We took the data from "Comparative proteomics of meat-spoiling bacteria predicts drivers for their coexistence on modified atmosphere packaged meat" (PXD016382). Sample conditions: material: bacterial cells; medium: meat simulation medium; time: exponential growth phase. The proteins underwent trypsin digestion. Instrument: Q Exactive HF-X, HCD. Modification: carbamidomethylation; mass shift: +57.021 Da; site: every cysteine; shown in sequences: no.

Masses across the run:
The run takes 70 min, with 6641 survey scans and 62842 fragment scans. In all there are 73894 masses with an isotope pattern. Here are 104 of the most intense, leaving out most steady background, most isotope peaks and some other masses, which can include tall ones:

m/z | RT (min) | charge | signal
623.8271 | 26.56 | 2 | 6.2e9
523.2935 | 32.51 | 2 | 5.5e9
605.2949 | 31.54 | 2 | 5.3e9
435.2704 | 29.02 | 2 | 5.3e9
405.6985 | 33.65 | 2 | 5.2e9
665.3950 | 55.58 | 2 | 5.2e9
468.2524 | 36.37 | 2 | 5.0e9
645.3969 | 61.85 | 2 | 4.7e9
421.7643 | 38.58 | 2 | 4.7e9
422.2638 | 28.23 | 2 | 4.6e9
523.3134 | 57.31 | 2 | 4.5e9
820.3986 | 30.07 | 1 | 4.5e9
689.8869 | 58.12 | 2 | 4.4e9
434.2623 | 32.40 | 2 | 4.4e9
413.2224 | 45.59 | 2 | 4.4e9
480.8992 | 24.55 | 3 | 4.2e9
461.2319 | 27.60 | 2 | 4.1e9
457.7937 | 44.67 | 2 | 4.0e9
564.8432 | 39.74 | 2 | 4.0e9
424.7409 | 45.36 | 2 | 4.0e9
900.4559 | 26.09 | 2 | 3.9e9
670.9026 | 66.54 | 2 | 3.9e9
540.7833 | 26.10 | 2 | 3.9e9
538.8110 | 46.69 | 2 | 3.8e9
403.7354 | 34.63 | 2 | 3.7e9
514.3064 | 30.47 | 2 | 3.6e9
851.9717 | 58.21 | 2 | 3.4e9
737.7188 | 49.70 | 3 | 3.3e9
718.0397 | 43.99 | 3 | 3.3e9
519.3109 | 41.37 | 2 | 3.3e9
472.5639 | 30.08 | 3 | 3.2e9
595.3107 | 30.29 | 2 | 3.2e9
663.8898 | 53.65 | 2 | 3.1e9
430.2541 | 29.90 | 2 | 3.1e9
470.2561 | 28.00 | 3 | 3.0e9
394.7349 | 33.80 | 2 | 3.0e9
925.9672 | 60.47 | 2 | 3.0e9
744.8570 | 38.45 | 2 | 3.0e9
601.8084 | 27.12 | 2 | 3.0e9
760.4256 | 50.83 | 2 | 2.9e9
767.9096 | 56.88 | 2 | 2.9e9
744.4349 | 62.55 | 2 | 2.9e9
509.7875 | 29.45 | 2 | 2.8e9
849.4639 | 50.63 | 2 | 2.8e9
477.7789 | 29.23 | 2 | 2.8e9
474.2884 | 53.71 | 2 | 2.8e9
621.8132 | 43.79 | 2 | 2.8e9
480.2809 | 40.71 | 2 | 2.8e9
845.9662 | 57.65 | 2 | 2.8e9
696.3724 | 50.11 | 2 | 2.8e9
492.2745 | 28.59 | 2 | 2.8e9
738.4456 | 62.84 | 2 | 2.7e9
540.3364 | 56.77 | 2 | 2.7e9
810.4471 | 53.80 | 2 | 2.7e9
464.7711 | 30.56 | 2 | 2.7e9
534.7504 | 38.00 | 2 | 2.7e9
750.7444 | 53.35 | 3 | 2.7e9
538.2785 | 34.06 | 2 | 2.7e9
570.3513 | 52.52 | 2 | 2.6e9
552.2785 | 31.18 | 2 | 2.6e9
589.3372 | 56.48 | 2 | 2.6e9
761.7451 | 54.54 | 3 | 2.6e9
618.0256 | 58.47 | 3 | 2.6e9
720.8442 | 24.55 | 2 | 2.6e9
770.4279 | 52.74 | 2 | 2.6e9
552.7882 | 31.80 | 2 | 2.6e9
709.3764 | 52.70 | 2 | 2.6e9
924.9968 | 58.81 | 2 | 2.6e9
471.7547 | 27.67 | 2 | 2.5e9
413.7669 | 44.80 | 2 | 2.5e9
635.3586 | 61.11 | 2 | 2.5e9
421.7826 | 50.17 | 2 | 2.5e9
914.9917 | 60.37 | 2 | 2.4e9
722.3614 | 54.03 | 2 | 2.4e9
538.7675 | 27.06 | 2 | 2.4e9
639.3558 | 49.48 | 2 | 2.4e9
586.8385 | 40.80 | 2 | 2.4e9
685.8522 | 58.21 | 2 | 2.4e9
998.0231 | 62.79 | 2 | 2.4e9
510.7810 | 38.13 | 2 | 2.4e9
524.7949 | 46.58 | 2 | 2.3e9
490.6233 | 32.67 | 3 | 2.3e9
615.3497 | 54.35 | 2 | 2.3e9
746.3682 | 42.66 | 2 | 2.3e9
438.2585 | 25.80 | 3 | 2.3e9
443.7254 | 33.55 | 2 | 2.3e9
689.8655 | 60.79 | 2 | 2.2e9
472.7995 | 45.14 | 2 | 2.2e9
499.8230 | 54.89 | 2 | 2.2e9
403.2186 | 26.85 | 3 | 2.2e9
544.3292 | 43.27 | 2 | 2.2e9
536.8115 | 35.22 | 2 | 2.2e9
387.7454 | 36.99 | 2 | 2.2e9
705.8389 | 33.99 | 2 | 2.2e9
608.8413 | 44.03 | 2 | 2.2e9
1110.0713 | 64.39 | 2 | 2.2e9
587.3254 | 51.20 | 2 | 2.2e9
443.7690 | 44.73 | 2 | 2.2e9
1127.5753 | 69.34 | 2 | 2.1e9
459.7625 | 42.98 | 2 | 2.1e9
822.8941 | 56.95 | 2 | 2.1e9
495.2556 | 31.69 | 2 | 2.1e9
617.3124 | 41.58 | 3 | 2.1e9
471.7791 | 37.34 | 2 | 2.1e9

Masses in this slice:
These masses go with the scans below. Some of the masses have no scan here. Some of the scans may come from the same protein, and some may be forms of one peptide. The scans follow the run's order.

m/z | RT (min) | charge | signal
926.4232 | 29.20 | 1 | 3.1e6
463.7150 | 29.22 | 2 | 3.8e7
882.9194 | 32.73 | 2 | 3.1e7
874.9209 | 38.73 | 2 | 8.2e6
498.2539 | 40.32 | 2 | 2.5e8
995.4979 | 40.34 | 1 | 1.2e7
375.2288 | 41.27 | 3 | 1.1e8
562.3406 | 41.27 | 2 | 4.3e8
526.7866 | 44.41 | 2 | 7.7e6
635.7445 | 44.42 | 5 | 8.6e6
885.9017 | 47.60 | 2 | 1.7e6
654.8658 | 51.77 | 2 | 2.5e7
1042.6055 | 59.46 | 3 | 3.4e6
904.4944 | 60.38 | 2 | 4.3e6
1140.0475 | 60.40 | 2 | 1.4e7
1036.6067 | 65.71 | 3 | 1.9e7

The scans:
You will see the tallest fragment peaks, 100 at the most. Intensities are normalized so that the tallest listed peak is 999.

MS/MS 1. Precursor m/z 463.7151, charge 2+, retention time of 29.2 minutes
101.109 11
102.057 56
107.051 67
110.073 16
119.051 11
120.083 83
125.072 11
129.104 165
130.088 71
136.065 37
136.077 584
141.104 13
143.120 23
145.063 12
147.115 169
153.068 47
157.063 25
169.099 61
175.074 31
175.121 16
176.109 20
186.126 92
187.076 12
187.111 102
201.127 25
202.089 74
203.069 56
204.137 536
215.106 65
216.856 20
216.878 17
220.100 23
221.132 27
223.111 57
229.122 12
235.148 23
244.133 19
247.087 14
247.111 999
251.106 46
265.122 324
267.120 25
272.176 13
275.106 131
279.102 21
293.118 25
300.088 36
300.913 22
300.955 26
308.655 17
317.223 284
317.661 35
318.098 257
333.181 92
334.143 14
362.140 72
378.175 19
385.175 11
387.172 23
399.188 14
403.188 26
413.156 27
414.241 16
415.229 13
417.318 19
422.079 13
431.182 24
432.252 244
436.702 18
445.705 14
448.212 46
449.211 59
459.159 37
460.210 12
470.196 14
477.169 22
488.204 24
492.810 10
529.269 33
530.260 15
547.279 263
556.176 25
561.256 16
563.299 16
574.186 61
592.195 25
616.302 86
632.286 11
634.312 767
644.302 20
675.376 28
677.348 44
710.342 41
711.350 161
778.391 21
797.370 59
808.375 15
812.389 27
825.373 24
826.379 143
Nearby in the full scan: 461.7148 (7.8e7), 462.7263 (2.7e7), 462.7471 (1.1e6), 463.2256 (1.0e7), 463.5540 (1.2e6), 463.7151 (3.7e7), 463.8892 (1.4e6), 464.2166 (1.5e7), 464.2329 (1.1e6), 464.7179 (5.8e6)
Putative peptide: EYSDDLGK [0.99]
Peak labels: 634.312 y6, 136.077 imm(Y), 204.137 y2, 265.122 a2, 317.223 y3, 547.279 y5, 318.098 int SDD, 432.252 y4, 147.115 y1, 129.104 y1-H2O, 275.106 b2-H2O, 187.111 y2-NH3, 186.126 y2-H2O, 616.302 y6-H2O, 362.140 b3-H2O, 130.088 y1-NH3, 797.370 y7, 223.111 int YS-CO, 203.069 int SD, 102.057 a1, 251.106 int YS, 300.088 int SDD-H2O, 317.661 y6++, 529.269 y5-H2O, 175.074 int SD-CO, 201.127 int DL-CO, 293.118 b2, 592.195 b5-H2O, 431.182 int SDDL, 477.169 b4-H2O, 308.655 y6-H2O++, 414.241 y4-H2O, 415.229 y4-NH3, 229.122 int DL, 101.109 imm(K)

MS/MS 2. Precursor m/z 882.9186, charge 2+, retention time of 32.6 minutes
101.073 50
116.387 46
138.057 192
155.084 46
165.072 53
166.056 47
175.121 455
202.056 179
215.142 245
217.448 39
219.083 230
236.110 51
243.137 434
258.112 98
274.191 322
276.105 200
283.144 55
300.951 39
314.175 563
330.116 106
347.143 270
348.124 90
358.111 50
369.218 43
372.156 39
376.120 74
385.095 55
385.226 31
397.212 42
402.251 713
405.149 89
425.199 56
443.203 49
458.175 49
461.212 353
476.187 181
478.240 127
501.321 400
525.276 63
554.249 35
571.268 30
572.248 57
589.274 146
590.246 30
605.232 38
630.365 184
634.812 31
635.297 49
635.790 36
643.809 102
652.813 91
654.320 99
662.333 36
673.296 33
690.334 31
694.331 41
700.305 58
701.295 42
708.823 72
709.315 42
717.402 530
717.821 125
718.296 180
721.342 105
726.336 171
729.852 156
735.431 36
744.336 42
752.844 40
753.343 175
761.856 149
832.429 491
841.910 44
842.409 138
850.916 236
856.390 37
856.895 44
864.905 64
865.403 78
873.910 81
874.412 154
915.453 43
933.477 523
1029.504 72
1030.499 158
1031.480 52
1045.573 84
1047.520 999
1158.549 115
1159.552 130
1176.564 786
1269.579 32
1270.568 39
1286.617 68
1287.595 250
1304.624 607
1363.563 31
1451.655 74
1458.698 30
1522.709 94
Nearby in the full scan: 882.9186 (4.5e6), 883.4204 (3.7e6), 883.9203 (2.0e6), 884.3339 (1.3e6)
Putative peptide: LEAM(ox)QENTDSEVQVR [0.99]
Peak labels: 1047.520 y9, 1176.564 y10, 402.251 y3, 1304.624 y11, 314.175 b3, 717.402 y6, 933.477 y8, 832.429 y7, 175.121 y1, 243.137 b2, 501.321 y4, 461.212 b4, 274.191 y2, 347.143 int AM(ox)Q, 1287.595 y11-NH3, 215.142 a2, 850.916 precursor-CH4SO++, 219.083 int AM(ox), 276.105 int M(ox)Q, 630.365 y5, 476.187 int EAM(ox)Q, 753.343 y13-NH3++, 726.336 y12++, 1030.499 y9-NH3, 729.852 y13-CH4SO++, 874.412 precursor-NH3++, 761.856 y13++, 589.274 b5, 1159.552 y10-H2O isotope, 717.821 y12-NH3++, 1158.549 y10-H2O, 330.116 int EAM(ox)-H2O, 643.809 y11-H2O++, 654.320 b6-CH4SO, 258.112 int QE, 1522.709 y13, 652.813 y11++, 348.124 int EAM(ox), 405.149 int M(ox)QE, 873.910 precursor-H2O++, 1451.655 y12, 1029.504 y9-H2O, 1286.617 y11-H2O, 525.276 b5-CH4SO, 700.305 b6-H2O, 572.248 b5-NH3, 101.073 imm(Q), 443.203 b4-H2O, 397.212 b4-CH4SO, 701.295 b6-NH3, 694.331 y12-CH4SO++, 752.844 y13-H2O++, 372.156 int QEN, 385.226 y3-NH3, 1458.698 y13-CH4SO

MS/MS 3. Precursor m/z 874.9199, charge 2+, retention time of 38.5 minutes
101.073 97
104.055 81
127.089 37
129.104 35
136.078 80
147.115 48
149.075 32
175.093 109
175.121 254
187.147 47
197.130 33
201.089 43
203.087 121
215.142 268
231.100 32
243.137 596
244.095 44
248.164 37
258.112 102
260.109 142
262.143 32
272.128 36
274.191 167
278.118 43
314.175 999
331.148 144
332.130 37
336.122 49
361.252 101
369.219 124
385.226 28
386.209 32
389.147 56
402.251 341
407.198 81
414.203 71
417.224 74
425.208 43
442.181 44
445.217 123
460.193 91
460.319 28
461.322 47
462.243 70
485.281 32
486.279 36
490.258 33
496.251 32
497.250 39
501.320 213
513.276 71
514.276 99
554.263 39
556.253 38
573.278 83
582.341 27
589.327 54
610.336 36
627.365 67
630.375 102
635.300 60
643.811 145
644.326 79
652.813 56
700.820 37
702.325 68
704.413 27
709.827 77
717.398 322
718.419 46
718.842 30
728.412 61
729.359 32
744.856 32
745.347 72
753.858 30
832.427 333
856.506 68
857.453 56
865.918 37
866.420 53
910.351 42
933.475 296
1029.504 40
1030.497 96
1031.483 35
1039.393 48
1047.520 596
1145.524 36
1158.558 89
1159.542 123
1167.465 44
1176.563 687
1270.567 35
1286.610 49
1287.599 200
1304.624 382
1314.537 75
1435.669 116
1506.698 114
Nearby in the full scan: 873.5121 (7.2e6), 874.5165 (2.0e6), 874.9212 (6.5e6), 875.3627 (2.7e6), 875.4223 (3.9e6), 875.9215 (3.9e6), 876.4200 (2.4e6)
Compared with scan 2, the neutral mass is about 16.00 Da lighter. The peaks in common include scan 2's y4, y6, y7, y8, y9, y10, y11 and y11++. Shifted by that mass, divided by the ion's charge: scan 2's b4 to 445.217, b5 to 573.278, y12 to 1435.669, y13 to 1506.698, y13++ to 753.858.
Putative peptide: LEAMQENTDSEVQVR [0.99]
Peak labels: 314.175 b3, 1176.563 y10, 243.137 b2, 1047.520 y9, 1304.624 y11, 402.251 y3, 832.427 y7, 717.398 y6, 933.475 y8, 215.142 a2, 175.121 y1, 501.320 y4, 1287.599 y11-NH3, 274.191 y2, 643.811 y11-H2O++, 331.148 int AMQ, 260.109 int MQ, 445.217 b4, 1159.542 y10-NH3, 203.087 int AM, 1435.669 y12, 1506.698 y13, 175.093 int AM-CO, 258.112 int QE, 101.073 imm(Q), 1030.497 y9-NH3, 460.193 int EAMQ, 1158.558 y10-H2O, 573.278 b5, 104.055 imm(M), 709.827 y12-NH3++, 417.224 a4, 745.347 y13-NH3++, 702.325 b6, 652.813 y11++, 866.420 precursor-H2O++ isotope, 1286.610 y11-H2O, 244.095 int EN, 201.089 int EA, 1029.504 y9-H2O, 556.253 b5-NH3, 332.130 int EAM, 865.918 precursor-H2O++, 744.856 y13-H2O++, 753.858 y13++, 385.226 y3-NH3

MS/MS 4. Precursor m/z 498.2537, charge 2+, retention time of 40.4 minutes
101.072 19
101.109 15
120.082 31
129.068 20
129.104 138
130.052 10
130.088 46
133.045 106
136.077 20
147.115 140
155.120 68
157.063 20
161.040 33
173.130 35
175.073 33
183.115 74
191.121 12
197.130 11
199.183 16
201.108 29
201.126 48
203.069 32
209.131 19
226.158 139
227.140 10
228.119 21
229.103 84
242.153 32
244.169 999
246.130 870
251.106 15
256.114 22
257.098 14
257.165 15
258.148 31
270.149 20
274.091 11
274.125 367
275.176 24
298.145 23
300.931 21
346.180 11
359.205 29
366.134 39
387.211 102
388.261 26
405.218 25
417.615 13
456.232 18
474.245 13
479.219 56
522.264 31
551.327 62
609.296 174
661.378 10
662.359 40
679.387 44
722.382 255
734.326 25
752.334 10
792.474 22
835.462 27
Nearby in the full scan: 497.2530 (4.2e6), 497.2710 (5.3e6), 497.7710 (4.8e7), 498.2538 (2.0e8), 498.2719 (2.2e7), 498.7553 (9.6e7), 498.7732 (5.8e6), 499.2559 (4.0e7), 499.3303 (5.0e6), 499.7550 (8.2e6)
Putative peptide: CLISYDPK [0.99]
Peak labels: 244.169 y2, 246.130 a2, 274.125 b2, 722.382 y6, 609.296 y5, 147.115 y1, 226.158 y2-H2O, 129.104 y1-H2O, 133.045 a1, 387.211 b3, 183.115 int IS-H2O, 479.219 int ISYD, 201.126 int IS, 130.088 y1-NH3, 366.134 int SYD, 173.130 int IS-CO, 522.264 y4, 835.462 y7, 734.326 b6-H2O, 256.114 b2-H2O, 136.077 imm(Y), 456.232 b4-H2O, 101.109 imm(K), 251.106 int SY, 474.245 b4, 227.140 y2-NH3, 752.334 b6

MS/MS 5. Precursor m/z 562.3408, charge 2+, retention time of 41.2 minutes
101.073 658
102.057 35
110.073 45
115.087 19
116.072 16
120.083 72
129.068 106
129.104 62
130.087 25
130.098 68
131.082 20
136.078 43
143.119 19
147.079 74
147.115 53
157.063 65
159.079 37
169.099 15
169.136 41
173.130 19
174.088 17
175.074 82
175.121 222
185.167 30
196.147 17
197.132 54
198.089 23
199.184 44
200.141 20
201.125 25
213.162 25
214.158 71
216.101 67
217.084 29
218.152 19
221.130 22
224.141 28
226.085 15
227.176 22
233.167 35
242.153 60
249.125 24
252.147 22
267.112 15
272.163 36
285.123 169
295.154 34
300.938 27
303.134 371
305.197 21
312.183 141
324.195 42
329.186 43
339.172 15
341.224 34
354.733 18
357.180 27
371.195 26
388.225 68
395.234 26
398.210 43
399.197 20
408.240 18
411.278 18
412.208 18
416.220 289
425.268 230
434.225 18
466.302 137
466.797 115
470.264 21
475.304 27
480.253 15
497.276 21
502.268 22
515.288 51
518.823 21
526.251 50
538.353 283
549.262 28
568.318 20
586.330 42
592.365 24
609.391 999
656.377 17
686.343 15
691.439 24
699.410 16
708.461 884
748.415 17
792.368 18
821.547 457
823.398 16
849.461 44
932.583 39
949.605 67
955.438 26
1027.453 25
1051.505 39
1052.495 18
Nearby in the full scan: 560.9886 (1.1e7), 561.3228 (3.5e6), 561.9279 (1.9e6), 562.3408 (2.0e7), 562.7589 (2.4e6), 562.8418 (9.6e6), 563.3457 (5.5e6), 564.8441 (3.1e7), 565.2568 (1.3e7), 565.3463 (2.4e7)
Putative peptide: SSQLVAIIHR [0.99]
Peak labels: 609.391 y5, 708.461 y6, 101.073 imm(Q), 821.547 y7, 303.134 b3, 416.220 b4, 538.353 y4, 425.268 y3, 175.121 y1, 285.123 b3-H2O, 312.183 y2, 466.797 y8-NH3++, 175.074 b2, 147.079 a2, 214.158 int QL-CO, 388.225 a4, 216.101 int SQ, 949.605 y8, 157.063 b2-H2O, 242.153 int QL, 515.288 b5, 110.073 imm(H), 199.184 int II-CO, 329.186 int SQL, 398.210 b4-H2O, 586.330 b6, 932.583 y8-NH3, 295.154 y2-NH3, 341.224 int QLV, 185.167 int LV-CO, 475.304 y8++, 213.162 int LV, 592.365 y5-NH3, 691.439 y6-NH3, 198.089 int SQ-H2O, 227.176 int II, 518.823 y9++, 497.276 b5-H2O, 305.197 y5++, 399.197 b4-NH3, 568.318 b6-H2O, 411.278 y7++, 354.733 y6++, 408.240 y3-NH3, 699.410 b7

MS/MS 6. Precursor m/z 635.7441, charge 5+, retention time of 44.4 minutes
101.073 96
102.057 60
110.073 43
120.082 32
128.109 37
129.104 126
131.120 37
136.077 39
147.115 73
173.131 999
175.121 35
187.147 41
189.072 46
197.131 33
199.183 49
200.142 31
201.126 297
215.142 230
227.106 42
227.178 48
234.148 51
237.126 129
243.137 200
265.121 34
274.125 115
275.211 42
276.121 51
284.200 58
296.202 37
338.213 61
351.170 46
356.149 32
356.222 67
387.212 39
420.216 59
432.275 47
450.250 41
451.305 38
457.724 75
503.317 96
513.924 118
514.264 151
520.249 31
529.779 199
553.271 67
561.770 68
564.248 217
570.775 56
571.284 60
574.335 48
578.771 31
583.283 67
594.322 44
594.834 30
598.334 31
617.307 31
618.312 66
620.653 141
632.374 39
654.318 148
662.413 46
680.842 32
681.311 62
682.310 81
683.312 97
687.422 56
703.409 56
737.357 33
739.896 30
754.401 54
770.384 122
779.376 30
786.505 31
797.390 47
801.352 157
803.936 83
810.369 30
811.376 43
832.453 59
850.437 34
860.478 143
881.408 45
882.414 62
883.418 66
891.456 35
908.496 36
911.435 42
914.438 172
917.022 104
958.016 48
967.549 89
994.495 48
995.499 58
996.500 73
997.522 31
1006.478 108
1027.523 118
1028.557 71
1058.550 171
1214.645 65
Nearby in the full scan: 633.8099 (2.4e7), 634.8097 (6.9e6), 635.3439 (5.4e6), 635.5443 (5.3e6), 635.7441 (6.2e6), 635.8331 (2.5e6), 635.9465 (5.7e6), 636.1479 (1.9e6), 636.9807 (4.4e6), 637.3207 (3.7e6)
Putative peptide: TVEGLRDPENQTIIVGHVGVPEEAEEVKK isolated at M+2 [0.80] or TVEGLRDPEN(deam)QTIIVGHVGVPEEAEEVKK isolated at M+1 [0.15] or TVEGLRDPENQ(deam)TIIVGHVGVPEEAEEVKK isolated at M+1 [0.05]
Either deamidation, or the instrument picked a heavier isotope.
Peak labels, assuming the first: 173.131 a2, 201.126 b2, 529.779 y9++, 1058.550 y9, 860.478 y16++, 129.104 y1-H2O, 917.022 y17++, 101.073 imm(Q), 967.549 y18++, 803.936 y15++, 147.115 y1, 1214.645 y11, 102.057 imm(E), 832.453 y7, 703.409 y6, 754.401 y14++, 110.073 imm(H), 275.211 y2, 632.374 y5, 356.149 int PEE

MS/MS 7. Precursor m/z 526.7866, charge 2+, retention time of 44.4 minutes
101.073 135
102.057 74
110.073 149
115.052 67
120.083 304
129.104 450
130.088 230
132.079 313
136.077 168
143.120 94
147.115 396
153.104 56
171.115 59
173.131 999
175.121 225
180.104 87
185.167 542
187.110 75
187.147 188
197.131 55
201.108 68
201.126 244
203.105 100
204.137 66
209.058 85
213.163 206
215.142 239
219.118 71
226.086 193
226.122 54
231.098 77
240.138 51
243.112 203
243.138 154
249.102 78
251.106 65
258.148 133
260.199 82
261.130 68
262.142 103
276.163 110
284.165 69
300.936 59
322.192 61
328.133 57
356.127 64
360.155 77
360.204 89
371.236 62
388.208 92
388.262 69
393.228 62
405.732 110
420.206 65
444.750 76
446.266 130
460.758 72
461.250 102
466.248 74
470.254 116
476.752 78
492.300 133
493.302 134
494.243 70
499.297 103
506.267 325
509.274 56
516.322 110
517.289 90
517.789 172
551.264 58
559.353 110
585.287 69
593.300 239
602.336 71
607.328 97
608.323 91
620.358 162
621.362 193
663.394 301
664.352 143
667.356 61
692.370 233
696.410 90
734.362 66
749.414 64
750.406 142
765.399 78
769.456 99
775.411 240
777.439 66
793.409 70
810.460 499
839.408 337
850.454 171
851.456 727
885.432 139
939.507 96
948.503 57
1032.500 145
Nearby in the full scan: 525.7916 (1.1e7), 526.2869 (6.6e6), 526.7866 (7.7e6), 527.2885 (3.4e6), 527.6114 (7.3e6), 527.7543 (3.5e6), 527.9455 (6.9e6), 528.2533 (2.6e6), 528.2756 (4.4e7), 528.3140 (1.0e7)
Putative peptide: NQFFQQLK [0.99]
Peak labels: 810.460 y6, 129.104 y1-H2O, 147.115 y1, 120.083 imm(F), 663.394 y5, 130.088 y1-NH3, 243.112 b2, 226.086 b2-NH3, 517.789 precursor-H2O++, 101.073 imm(Q), 405.732 y6++, 516.322 y4, 499.297 y4-NH3, 461.250 y7-NH3++, 260.199 y2, 388.262 y3, 371.236 y3-NH3
Further peaks fit a co-eluting peptide: LGIQHFGGYSQFAR, 3+, precursor 527.61. Ions: 171.115 b2, 175.121 y1, 393.228 y3, 608.323 y5, 885.432 y8, 1032.500 y9

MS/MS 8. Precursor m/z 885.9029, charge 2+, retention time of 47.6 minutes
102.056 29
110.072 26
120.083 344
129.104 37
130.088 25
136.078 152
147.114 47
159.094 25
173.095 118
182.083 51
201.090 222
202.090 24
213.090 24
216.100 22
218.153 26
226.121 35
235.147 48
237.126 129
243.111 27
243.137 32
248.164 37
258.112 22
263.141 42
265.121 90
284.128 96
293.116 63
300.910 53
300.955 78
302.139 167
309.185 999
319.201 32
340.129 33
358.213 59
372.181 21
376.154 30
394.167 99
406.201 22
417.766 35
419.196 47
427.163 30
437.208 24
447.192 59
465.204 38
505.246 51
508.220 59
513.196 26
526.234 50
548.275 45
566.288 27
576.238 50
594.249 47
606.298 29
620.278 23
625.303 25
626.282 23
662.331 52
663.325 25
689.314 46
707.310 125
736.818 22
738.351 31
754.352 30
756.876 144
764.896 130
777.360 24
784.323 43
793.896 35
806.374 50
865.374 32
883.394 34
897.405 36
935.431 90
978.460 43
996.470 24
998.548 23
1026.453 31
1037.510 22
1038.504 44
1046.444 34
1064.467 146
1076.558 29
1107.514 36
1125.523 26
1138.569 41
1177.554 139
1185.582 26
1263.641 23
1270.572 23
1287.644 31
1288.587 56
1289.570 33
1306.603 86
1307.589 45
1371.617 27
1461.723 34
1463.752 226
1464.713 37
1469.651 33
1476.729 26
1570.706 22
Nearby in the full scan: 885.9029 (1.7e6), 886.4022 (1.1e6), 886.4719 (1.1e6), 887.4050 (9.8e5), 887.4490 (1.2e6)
Putative peptide: AETYELEEVSDHSVY [0.99]
Peak labels: 201.090 b2, 302.139 b3, 136.078 imm(Y), 1064.467 y9, 1177.554 y10, 707.310 y6, 173.095 a2, 394.167 int ETY, 284.128 b3-H2O, 935.431 y8, 1306.603 y11, 447.192 b4-H2O, 1288.587 y11-H2O, 182.083 y1, 505.246 y4, 806.374 y7, 576.238 b5-H2O, 594.249 b5, 689.314 b6-H2O, 263.141 y2-H2O, 465.204 b4, 1046.444 y9-H2O, 1469.651 y12, 340.129 int SDH, 427.163 int SDHS, 376.154 int ETY-H2O, 102.056 imm(E), 110.072 imm(H), 437.208 a4, 620.278 y5, 736.818 b13-H2O++, 1570.706 y13, 406.201 int YEL, 372.181 int ELE

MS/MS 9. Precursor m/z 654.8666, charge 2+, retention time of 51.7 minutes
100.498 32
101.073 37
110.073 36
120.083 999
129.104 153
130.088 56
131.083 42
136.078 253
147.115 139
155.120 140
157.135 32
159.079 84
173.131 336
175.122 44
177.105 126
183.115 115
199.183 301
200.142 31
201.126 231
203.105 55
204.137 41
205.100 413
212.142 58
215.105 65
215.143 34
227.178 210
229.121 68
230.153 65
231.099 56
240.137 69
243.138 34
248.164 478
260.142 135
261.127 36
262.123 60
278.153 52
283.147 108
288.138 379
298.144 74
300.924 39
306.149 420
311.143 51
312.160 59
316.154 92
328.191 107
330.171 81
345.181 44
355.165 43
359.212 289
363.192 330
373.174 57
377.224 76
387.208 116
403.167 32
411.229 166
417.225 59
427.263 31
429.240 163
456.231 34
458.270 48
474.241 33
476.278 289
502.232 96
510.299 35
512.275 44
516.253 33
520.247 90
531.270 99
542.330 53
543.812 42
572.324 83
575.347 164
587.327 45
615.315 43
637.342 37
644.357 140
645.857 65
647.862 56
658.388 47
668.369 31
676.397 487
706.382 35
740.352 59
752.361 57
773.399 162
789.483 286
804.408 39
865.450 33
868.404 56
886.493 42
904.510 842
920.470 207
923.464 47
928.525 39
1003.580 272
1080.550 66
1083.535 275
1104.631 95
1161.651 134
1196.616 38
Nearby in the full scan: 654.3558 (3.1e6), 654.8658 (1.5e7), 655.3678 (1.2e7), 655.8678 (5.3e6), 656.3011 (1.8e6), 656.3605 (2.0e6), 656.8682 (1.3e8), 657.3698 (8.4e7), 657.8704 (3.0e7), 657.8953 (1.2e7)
Putative peptide: FGTVDITVIDTK [0.99]
Peak labels: 120.083 imm(F), 904.510 y8, 676.397 y6, 248.164 y2, 306.149 b3, 205.100 b2, 288.138 b3-H2O, 173.131 int TV-CO, 363.192 y3, 476.278 y4, 789.483 y7, 1003.580 y9, 201.126 int TV, 575.347 y5, 429.240 int TVDI, 129.104 y1-H2O, 147.115 y1, 1161.651 y11, 177.105 a2, 387.208 b4-H2O, 183.115 int TV-H2O, 328.191 int VDI, 502.232 b5-H2O, 1104.631 y10, 316.154 int TVD, 520.247 b5, 159.079 int GT, 572.324 y11-H2O++, 330.171 int DIT, 298.144 int TVD-H2O, 229.121 int DI, 230.153 y2-H2O, 215.105 int VD, 645.857 precursor-H2O++, 312.160 int DIT-H2O, 373.174 int GTVD, 130.088 y1-NH3, 278.153 a3, 458.270 y4-H2O, 658.388 y6-H2O, 345.181 y3-H2O, 543.812 y10-H2O++, 886.493 y8-H2O, 131.083 int GT-CO, 928.525 b9-H2O, 215.143 int IT

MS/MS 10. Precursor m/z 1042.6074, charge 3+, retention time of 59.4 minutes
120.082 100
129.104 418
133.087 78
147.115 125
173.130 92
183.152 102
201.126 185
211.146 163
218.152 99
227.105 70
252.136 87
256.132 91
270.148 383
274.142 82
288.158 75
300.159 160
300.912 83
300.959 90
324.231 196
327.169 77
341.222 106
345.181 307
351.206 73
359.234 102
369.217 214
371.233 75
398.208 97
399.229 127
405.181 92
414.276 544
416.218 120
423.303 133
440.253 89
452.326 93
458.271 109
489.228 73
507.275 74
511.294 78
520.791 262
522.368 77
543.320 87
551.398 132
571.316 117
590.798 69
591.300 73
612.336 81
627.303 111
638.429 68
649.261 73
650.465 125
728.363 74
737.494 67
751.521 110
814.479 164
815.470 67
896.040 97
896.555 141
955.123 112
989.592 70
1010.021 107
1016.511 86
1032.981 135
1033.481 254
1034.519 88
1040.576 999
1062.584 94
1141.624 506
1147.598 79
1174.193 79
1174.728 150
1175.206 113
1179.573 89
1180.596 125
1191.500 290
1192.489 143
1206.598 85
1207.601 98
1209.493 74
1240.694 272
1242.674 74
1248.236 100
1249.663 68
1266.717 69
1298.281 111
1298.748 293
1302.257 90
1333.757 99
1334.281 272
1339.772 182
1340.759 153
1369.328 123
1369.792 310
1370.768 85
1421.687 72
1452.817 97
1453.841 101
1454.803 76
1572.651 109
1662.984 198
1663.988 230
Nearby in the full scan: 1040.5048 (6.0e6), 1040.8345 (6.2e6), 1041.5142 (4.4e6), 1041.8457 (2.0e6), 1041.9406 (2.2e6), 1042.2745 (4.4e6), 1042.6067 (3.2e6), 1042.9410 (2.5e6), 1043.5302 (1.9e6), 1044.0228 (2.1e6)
Putative peptide: ISSVAATM(ox)GSLLSVKPIIVVTPEGTLEPVAK isolated at M+2 [0.99]
Peak labels: 1040.576 y10, 414.276 y4, 1141.624 y11, 129.104 y1-H2O, 270.148 b3-H2O, 345.181 int SSVA, 1240.694 y12, 520.791 y10++, 1663.988 y16 isotope, 369.217 b4-H2O, 1662.984 y16, 324.231 int PII, 201.126 b2, 1339.772 y13, 814.479 y8, 423.303 int PIIV, 399.229 y8-NH3++, 147.115 y1, 571.316 y11++, 627.303 int PEGTLE, 458.271 b5, 1453.841 b29++, 1333.757 y26++, 218.152 y2, 896.040 y17++, 452.326 int KPII, 173.130 a2, 405.181 int M(ox)GSL, 256.132 int SSV-H2O, 440.253 b5-H2O, 1034.519 b11, 543.320 y5, 1016.511 b11-H2O, 274.142 int SSV, 612.336 b7-H2O, 1174.193 y23++, 511.294 b6-H2O, 522.368 int PIIVV, 371.233 int GSLL, 288.158 b3

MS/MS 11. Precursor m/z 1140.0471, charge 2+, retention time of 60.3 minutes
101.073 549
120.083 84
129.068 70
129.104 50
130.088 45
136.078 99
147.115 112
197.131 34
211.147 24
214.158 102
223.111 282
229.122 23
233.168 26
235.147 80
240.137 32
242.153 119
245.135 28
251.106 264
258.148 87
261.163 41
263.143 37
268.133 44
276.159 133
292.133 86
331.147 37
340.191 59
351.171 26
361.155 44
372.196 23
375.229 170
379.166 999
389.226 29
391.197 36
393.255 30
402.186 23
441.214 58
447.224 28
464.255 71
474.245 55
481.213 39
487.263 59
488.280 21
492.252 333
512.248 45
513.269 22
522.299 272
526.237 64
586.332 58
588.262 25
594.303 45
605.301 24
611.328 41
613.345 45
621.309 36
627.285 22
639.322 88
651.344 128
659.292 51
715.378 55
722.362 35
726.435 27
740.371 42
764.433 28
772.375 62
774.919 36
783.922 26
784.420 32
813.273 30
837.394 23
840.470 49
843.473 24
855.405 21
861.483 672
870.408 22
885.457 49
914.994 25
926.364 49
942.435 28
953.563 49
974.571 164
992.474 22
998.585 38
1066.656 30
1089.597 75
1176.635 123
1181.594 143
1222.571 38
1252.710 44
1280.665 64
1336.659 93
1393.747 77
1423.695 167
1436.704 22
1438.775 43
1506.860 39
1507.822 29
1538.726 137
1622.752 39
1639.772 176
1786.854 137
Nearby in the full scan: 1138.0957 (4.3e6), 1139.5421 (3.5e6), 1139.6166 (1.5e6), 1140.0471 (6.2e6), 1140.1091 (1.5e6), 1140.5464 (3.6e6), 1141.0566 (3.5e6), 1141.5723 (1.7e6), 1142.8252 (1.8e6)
Putative peptide: SYQIFTDSCSDLPLEFVEK isolated at M+1 [0.99]
Peak labels: 379.166 b3, 861.483 y7, 101.073 imm(Q), 492.252 b4, 223.111 a2, 522.299 y4, 251.106 b2, 1639.772 y14, 375.229 y3, 1423.695 y12, 974.571 y8, 1538.726 y13, 1786.854 y15, 276.159 y2, 651.344 y5, 1176.635 y10, 242.153 int QI, 147.115 y1, 214.158 int QI-CO, 136.078 imm(Y), 1336.659 y11, 639.322 b5, 258.148 y2-H2O, 292.133 int YQ, 120.083 imm(F), 1089.597 y9, 464.255 a4, 487.263 int PLEF, 340.191 int PLE, 586.332 int PLEFV, 715.378 int PLEFVE, 474.245 b4-H2O, 129.104 y1-H2O, 130.088 y1-NH3, 361.155 b3-H2O, 740.371 b6, 261.163 int IF, 611.328 a5, 1622.752 y14-NH3, 621.309 b5-H2O, 722.362 b6-H2O, 389.226 int QIF, 764.433 y6, 942.435 b8, 351.171 a3, 233.168 int IF-CO, 211.147 int LP, 843.473 y7-H2O, 229.122 int DL, 837.394 b7-H2O, 855.405 b7

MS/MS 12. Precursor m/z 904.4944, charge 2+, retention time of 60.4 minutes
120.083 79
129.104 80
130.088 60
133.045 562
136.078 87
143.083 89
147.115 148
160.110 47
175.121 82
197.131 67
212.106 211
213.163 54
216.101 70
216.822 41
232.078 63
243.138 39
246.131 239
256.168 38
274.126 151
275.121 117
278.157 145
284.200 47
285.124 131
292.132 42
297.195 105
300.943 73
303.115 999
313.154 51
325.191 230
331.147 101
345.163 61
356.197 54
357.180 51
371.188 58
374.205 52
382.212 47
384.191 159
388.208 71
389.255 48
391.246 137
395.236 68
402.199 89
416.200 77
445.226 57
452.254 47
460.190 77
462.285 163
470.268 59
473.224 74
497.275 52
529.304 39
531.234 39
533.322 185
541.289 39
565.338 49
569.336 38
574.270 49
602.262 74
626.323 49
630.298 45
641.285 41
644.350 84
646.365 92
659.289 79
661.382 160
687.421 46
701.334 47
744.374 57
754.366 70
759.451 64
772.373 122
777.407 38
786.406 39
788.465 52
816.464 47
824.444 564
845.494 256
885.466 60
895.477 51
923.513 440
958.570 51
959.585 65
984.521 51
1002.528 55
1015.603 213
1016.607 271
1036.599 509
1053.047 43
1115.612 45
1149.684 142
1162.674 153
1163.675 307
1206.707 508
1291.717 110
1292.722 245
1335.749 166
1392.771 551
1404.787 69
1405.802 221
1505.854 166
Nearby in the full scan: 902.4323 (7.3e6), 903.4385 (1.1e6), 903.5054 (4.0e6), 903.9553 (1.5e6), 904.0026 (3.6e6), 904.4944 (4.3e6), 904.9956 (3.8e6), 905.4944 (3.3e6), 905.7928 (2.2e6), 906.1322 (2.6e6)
Putative peptide: AACLGEGLLVYQAALMK [0.90]
Peak labels: 303.115 b3, 824.444 y7, 133.045 imm(C(cam)), 1392.771 y13, 1036.599 y9, 1206.707 y11, 923.513 y8, 246.131 int CL-CO, 533.322 y5, 1505.854 y14, 1335.749 y12, 462.285 y4, 661.382 y6, 274.126 int CL, 147.115 y1, 278.157 y2, 1149.684 y10, 391.246 y3, 772.373 b8, 275.121 a3, 331.147 int CLG, 143.083 b2, 136.078 imm(Y), 644.350 y6-NH3, 129.104 y1-H2O, 659.289 b7, 460.190 int CLGE, 416.200 b4, 473.224 b5, 602.262 b6, 388.208 a4, 754.366 b8-H2O, 232.078 int AC, 345.163 int ACL, 130.088 y1-NH3, 885.466 b9, 445.226 a5, 213.163 int LV, 357.180 int LGEG, 984.521 b10, 895.477 precursor-H2O++, 574.270 a6, 284.200 int GLL, 292.132 int YQ, 641.285 b7-H2O, 256.168 int AAL

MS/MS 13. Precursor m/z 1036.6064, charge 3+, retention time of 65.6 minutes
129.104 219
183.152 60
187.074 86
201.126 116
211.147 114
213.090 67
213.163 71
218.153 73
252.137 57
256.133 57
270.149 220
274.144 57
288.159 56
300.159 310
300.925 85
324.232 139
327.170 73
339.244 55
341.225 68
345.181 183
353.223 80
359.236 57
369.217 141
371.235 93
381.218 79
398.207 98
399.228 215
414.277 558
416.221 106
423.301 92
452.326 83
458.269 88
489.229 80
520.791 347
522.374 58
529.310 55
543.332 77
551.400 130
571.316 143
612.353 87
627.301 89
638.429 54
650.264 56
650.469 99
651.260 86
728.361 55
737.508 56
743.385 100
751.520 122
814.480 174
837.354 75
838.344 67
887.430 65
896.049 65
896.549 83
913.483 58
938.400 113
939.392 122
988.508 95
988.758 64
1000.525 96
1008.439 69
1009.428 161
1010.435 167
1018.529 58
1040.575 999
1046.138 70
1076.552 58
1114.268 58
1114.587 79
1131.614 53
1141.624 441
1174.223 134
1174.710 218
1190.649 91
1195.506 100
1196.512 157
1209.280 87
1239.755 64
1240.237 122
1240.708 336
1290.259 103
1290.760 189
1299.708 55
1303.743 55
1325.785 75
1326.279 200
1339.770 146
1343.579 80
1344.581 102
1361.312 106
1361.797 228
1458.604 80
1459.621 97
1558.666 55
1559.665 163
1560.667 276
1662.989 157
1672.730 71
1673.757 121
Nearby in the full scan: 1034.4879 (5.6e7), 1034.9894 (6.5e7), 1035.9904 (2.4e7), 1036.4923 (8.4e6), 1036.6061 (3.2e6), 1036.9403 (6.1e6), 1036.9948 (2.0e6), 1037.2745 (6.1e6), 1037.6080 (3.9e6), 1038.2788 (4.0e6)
Putative peptide: ISSVAATMGSLLSVKPIIVVTPEGTLEPVAK [0.90]
Peak labels: 1040.575 y10, 414.277 y4, 1141.624 y11, 520.791 y10++, 1240.708 y12, 270.149 b3-H2O, 129.104 y1-H2O, 399.228 y8-NH3++, 1326.279 y26++ isotope, 1290.760 y25++ isotope, 345.181 int SSVA, 814.480 y8, 1662.989 y16, 1339.770 y13, 571.316 y11++, 369.217 b4-H2O, 324.232 int PII, 1174.223 y23++, 201.126 b2, 1290.259 y25++, 743.385 b8-H2O, 1000.525 b11-H2O, 371.235 int GSLL, 423.301 int PIIV, 458.269 b5, 452.326 int KPII, 896.549 y17++ isotope, 1325.785 y26++, 218.153 y2, 896.049 y17++, 522.374 int PIIVV, 1018.529 b11, 256.133 int SSV-H2O, 274.144 int SSV, 288.159 b3, 1299.708 b14-H2O, 529.310 b6, 339.244 int KPI, 1131.614 b12

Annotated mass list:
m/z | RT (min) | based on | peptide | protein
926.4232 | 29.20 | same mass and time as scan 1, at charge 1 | EYSDDLGK | DegV family protein (A0AAW9K973)
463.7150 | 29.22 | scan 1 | EYSDDLGK | DegV family protein (A0AAW9K973)
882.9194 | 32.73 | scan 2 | LEAM(ox)QENTDSEVQVR | YkuJ family protein (A0AAW9JXX5)
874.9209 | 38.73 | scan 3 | LEAMQENTDSEVQVR | YkuJ family protein (A0AAW9JXX5)
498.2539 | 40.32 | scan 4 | CLISYDPK | YkuJ family protein (A0AAW9JXX5)
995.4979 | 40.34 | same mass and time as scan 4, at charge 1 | CLISYDPK | YkuJ family protein (A0AAW9JXX5)
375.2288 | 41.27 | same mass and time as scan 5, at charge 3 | SSQLVAIIHR | YkuJ family protein (A0AAW9JXX5)
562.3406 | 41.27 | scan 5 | SSQLVAIIHR | YkuJ family protein (A0AAW9JXX5)
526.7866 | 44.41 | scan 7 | NQFFQQLK | DegV family protein (A0AAW9K973)
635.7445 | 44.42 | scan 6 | TVEGLRDPENQTIIVGHVGVPEEAEEVKK isolated at M+2 (uncertain) | DegV family protein (A0AAW9K973)
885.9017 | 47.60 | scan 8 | AETYELEEVSDHSVY | YkuJ family protein (A0AAW9JXX5)
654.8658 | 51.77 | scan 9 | FGTVDITVIDTK | DegV family protein (A0AAW9K973)
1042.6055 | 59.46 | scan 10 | ISSVAATM(ox)GSLLSVKPIIVVTPEGTLEPVAK isolated at M+2 | DegV family protein (A0AAW9K973)
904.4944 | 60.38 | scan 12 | AACLGEGLLVYQAALMK | DegV family protein (A0AAW9K973)
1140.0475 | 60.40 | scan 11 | SYQIFTDSCSDLPLEFVEK isolated at M+1 | DegV family protein (A0AAW9K973)
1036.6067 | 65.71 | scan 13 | ISSVAATMGSLLSVKPIIVVTPEGTLEPVAK | DegV family protein (A0AAW9K973)

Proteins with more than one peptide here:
- Scans 1, 6, 7, 9, 10, 11, 12 and 13: 7 peptides of DegV family protein (RAK27_17115, A0AAW9K973). These scans cover residues 2-20, 36-43, 48-55, 111-139, 177-207 and 222-250 of its 289 residues.
- Scans 2, 3, 4, 5 and 8: 4 peptides of YkuJ family protein (RAK27_07410, A0AAW9JXX5). These scans cover residues 3-27 and 37-59 of its 77 residues.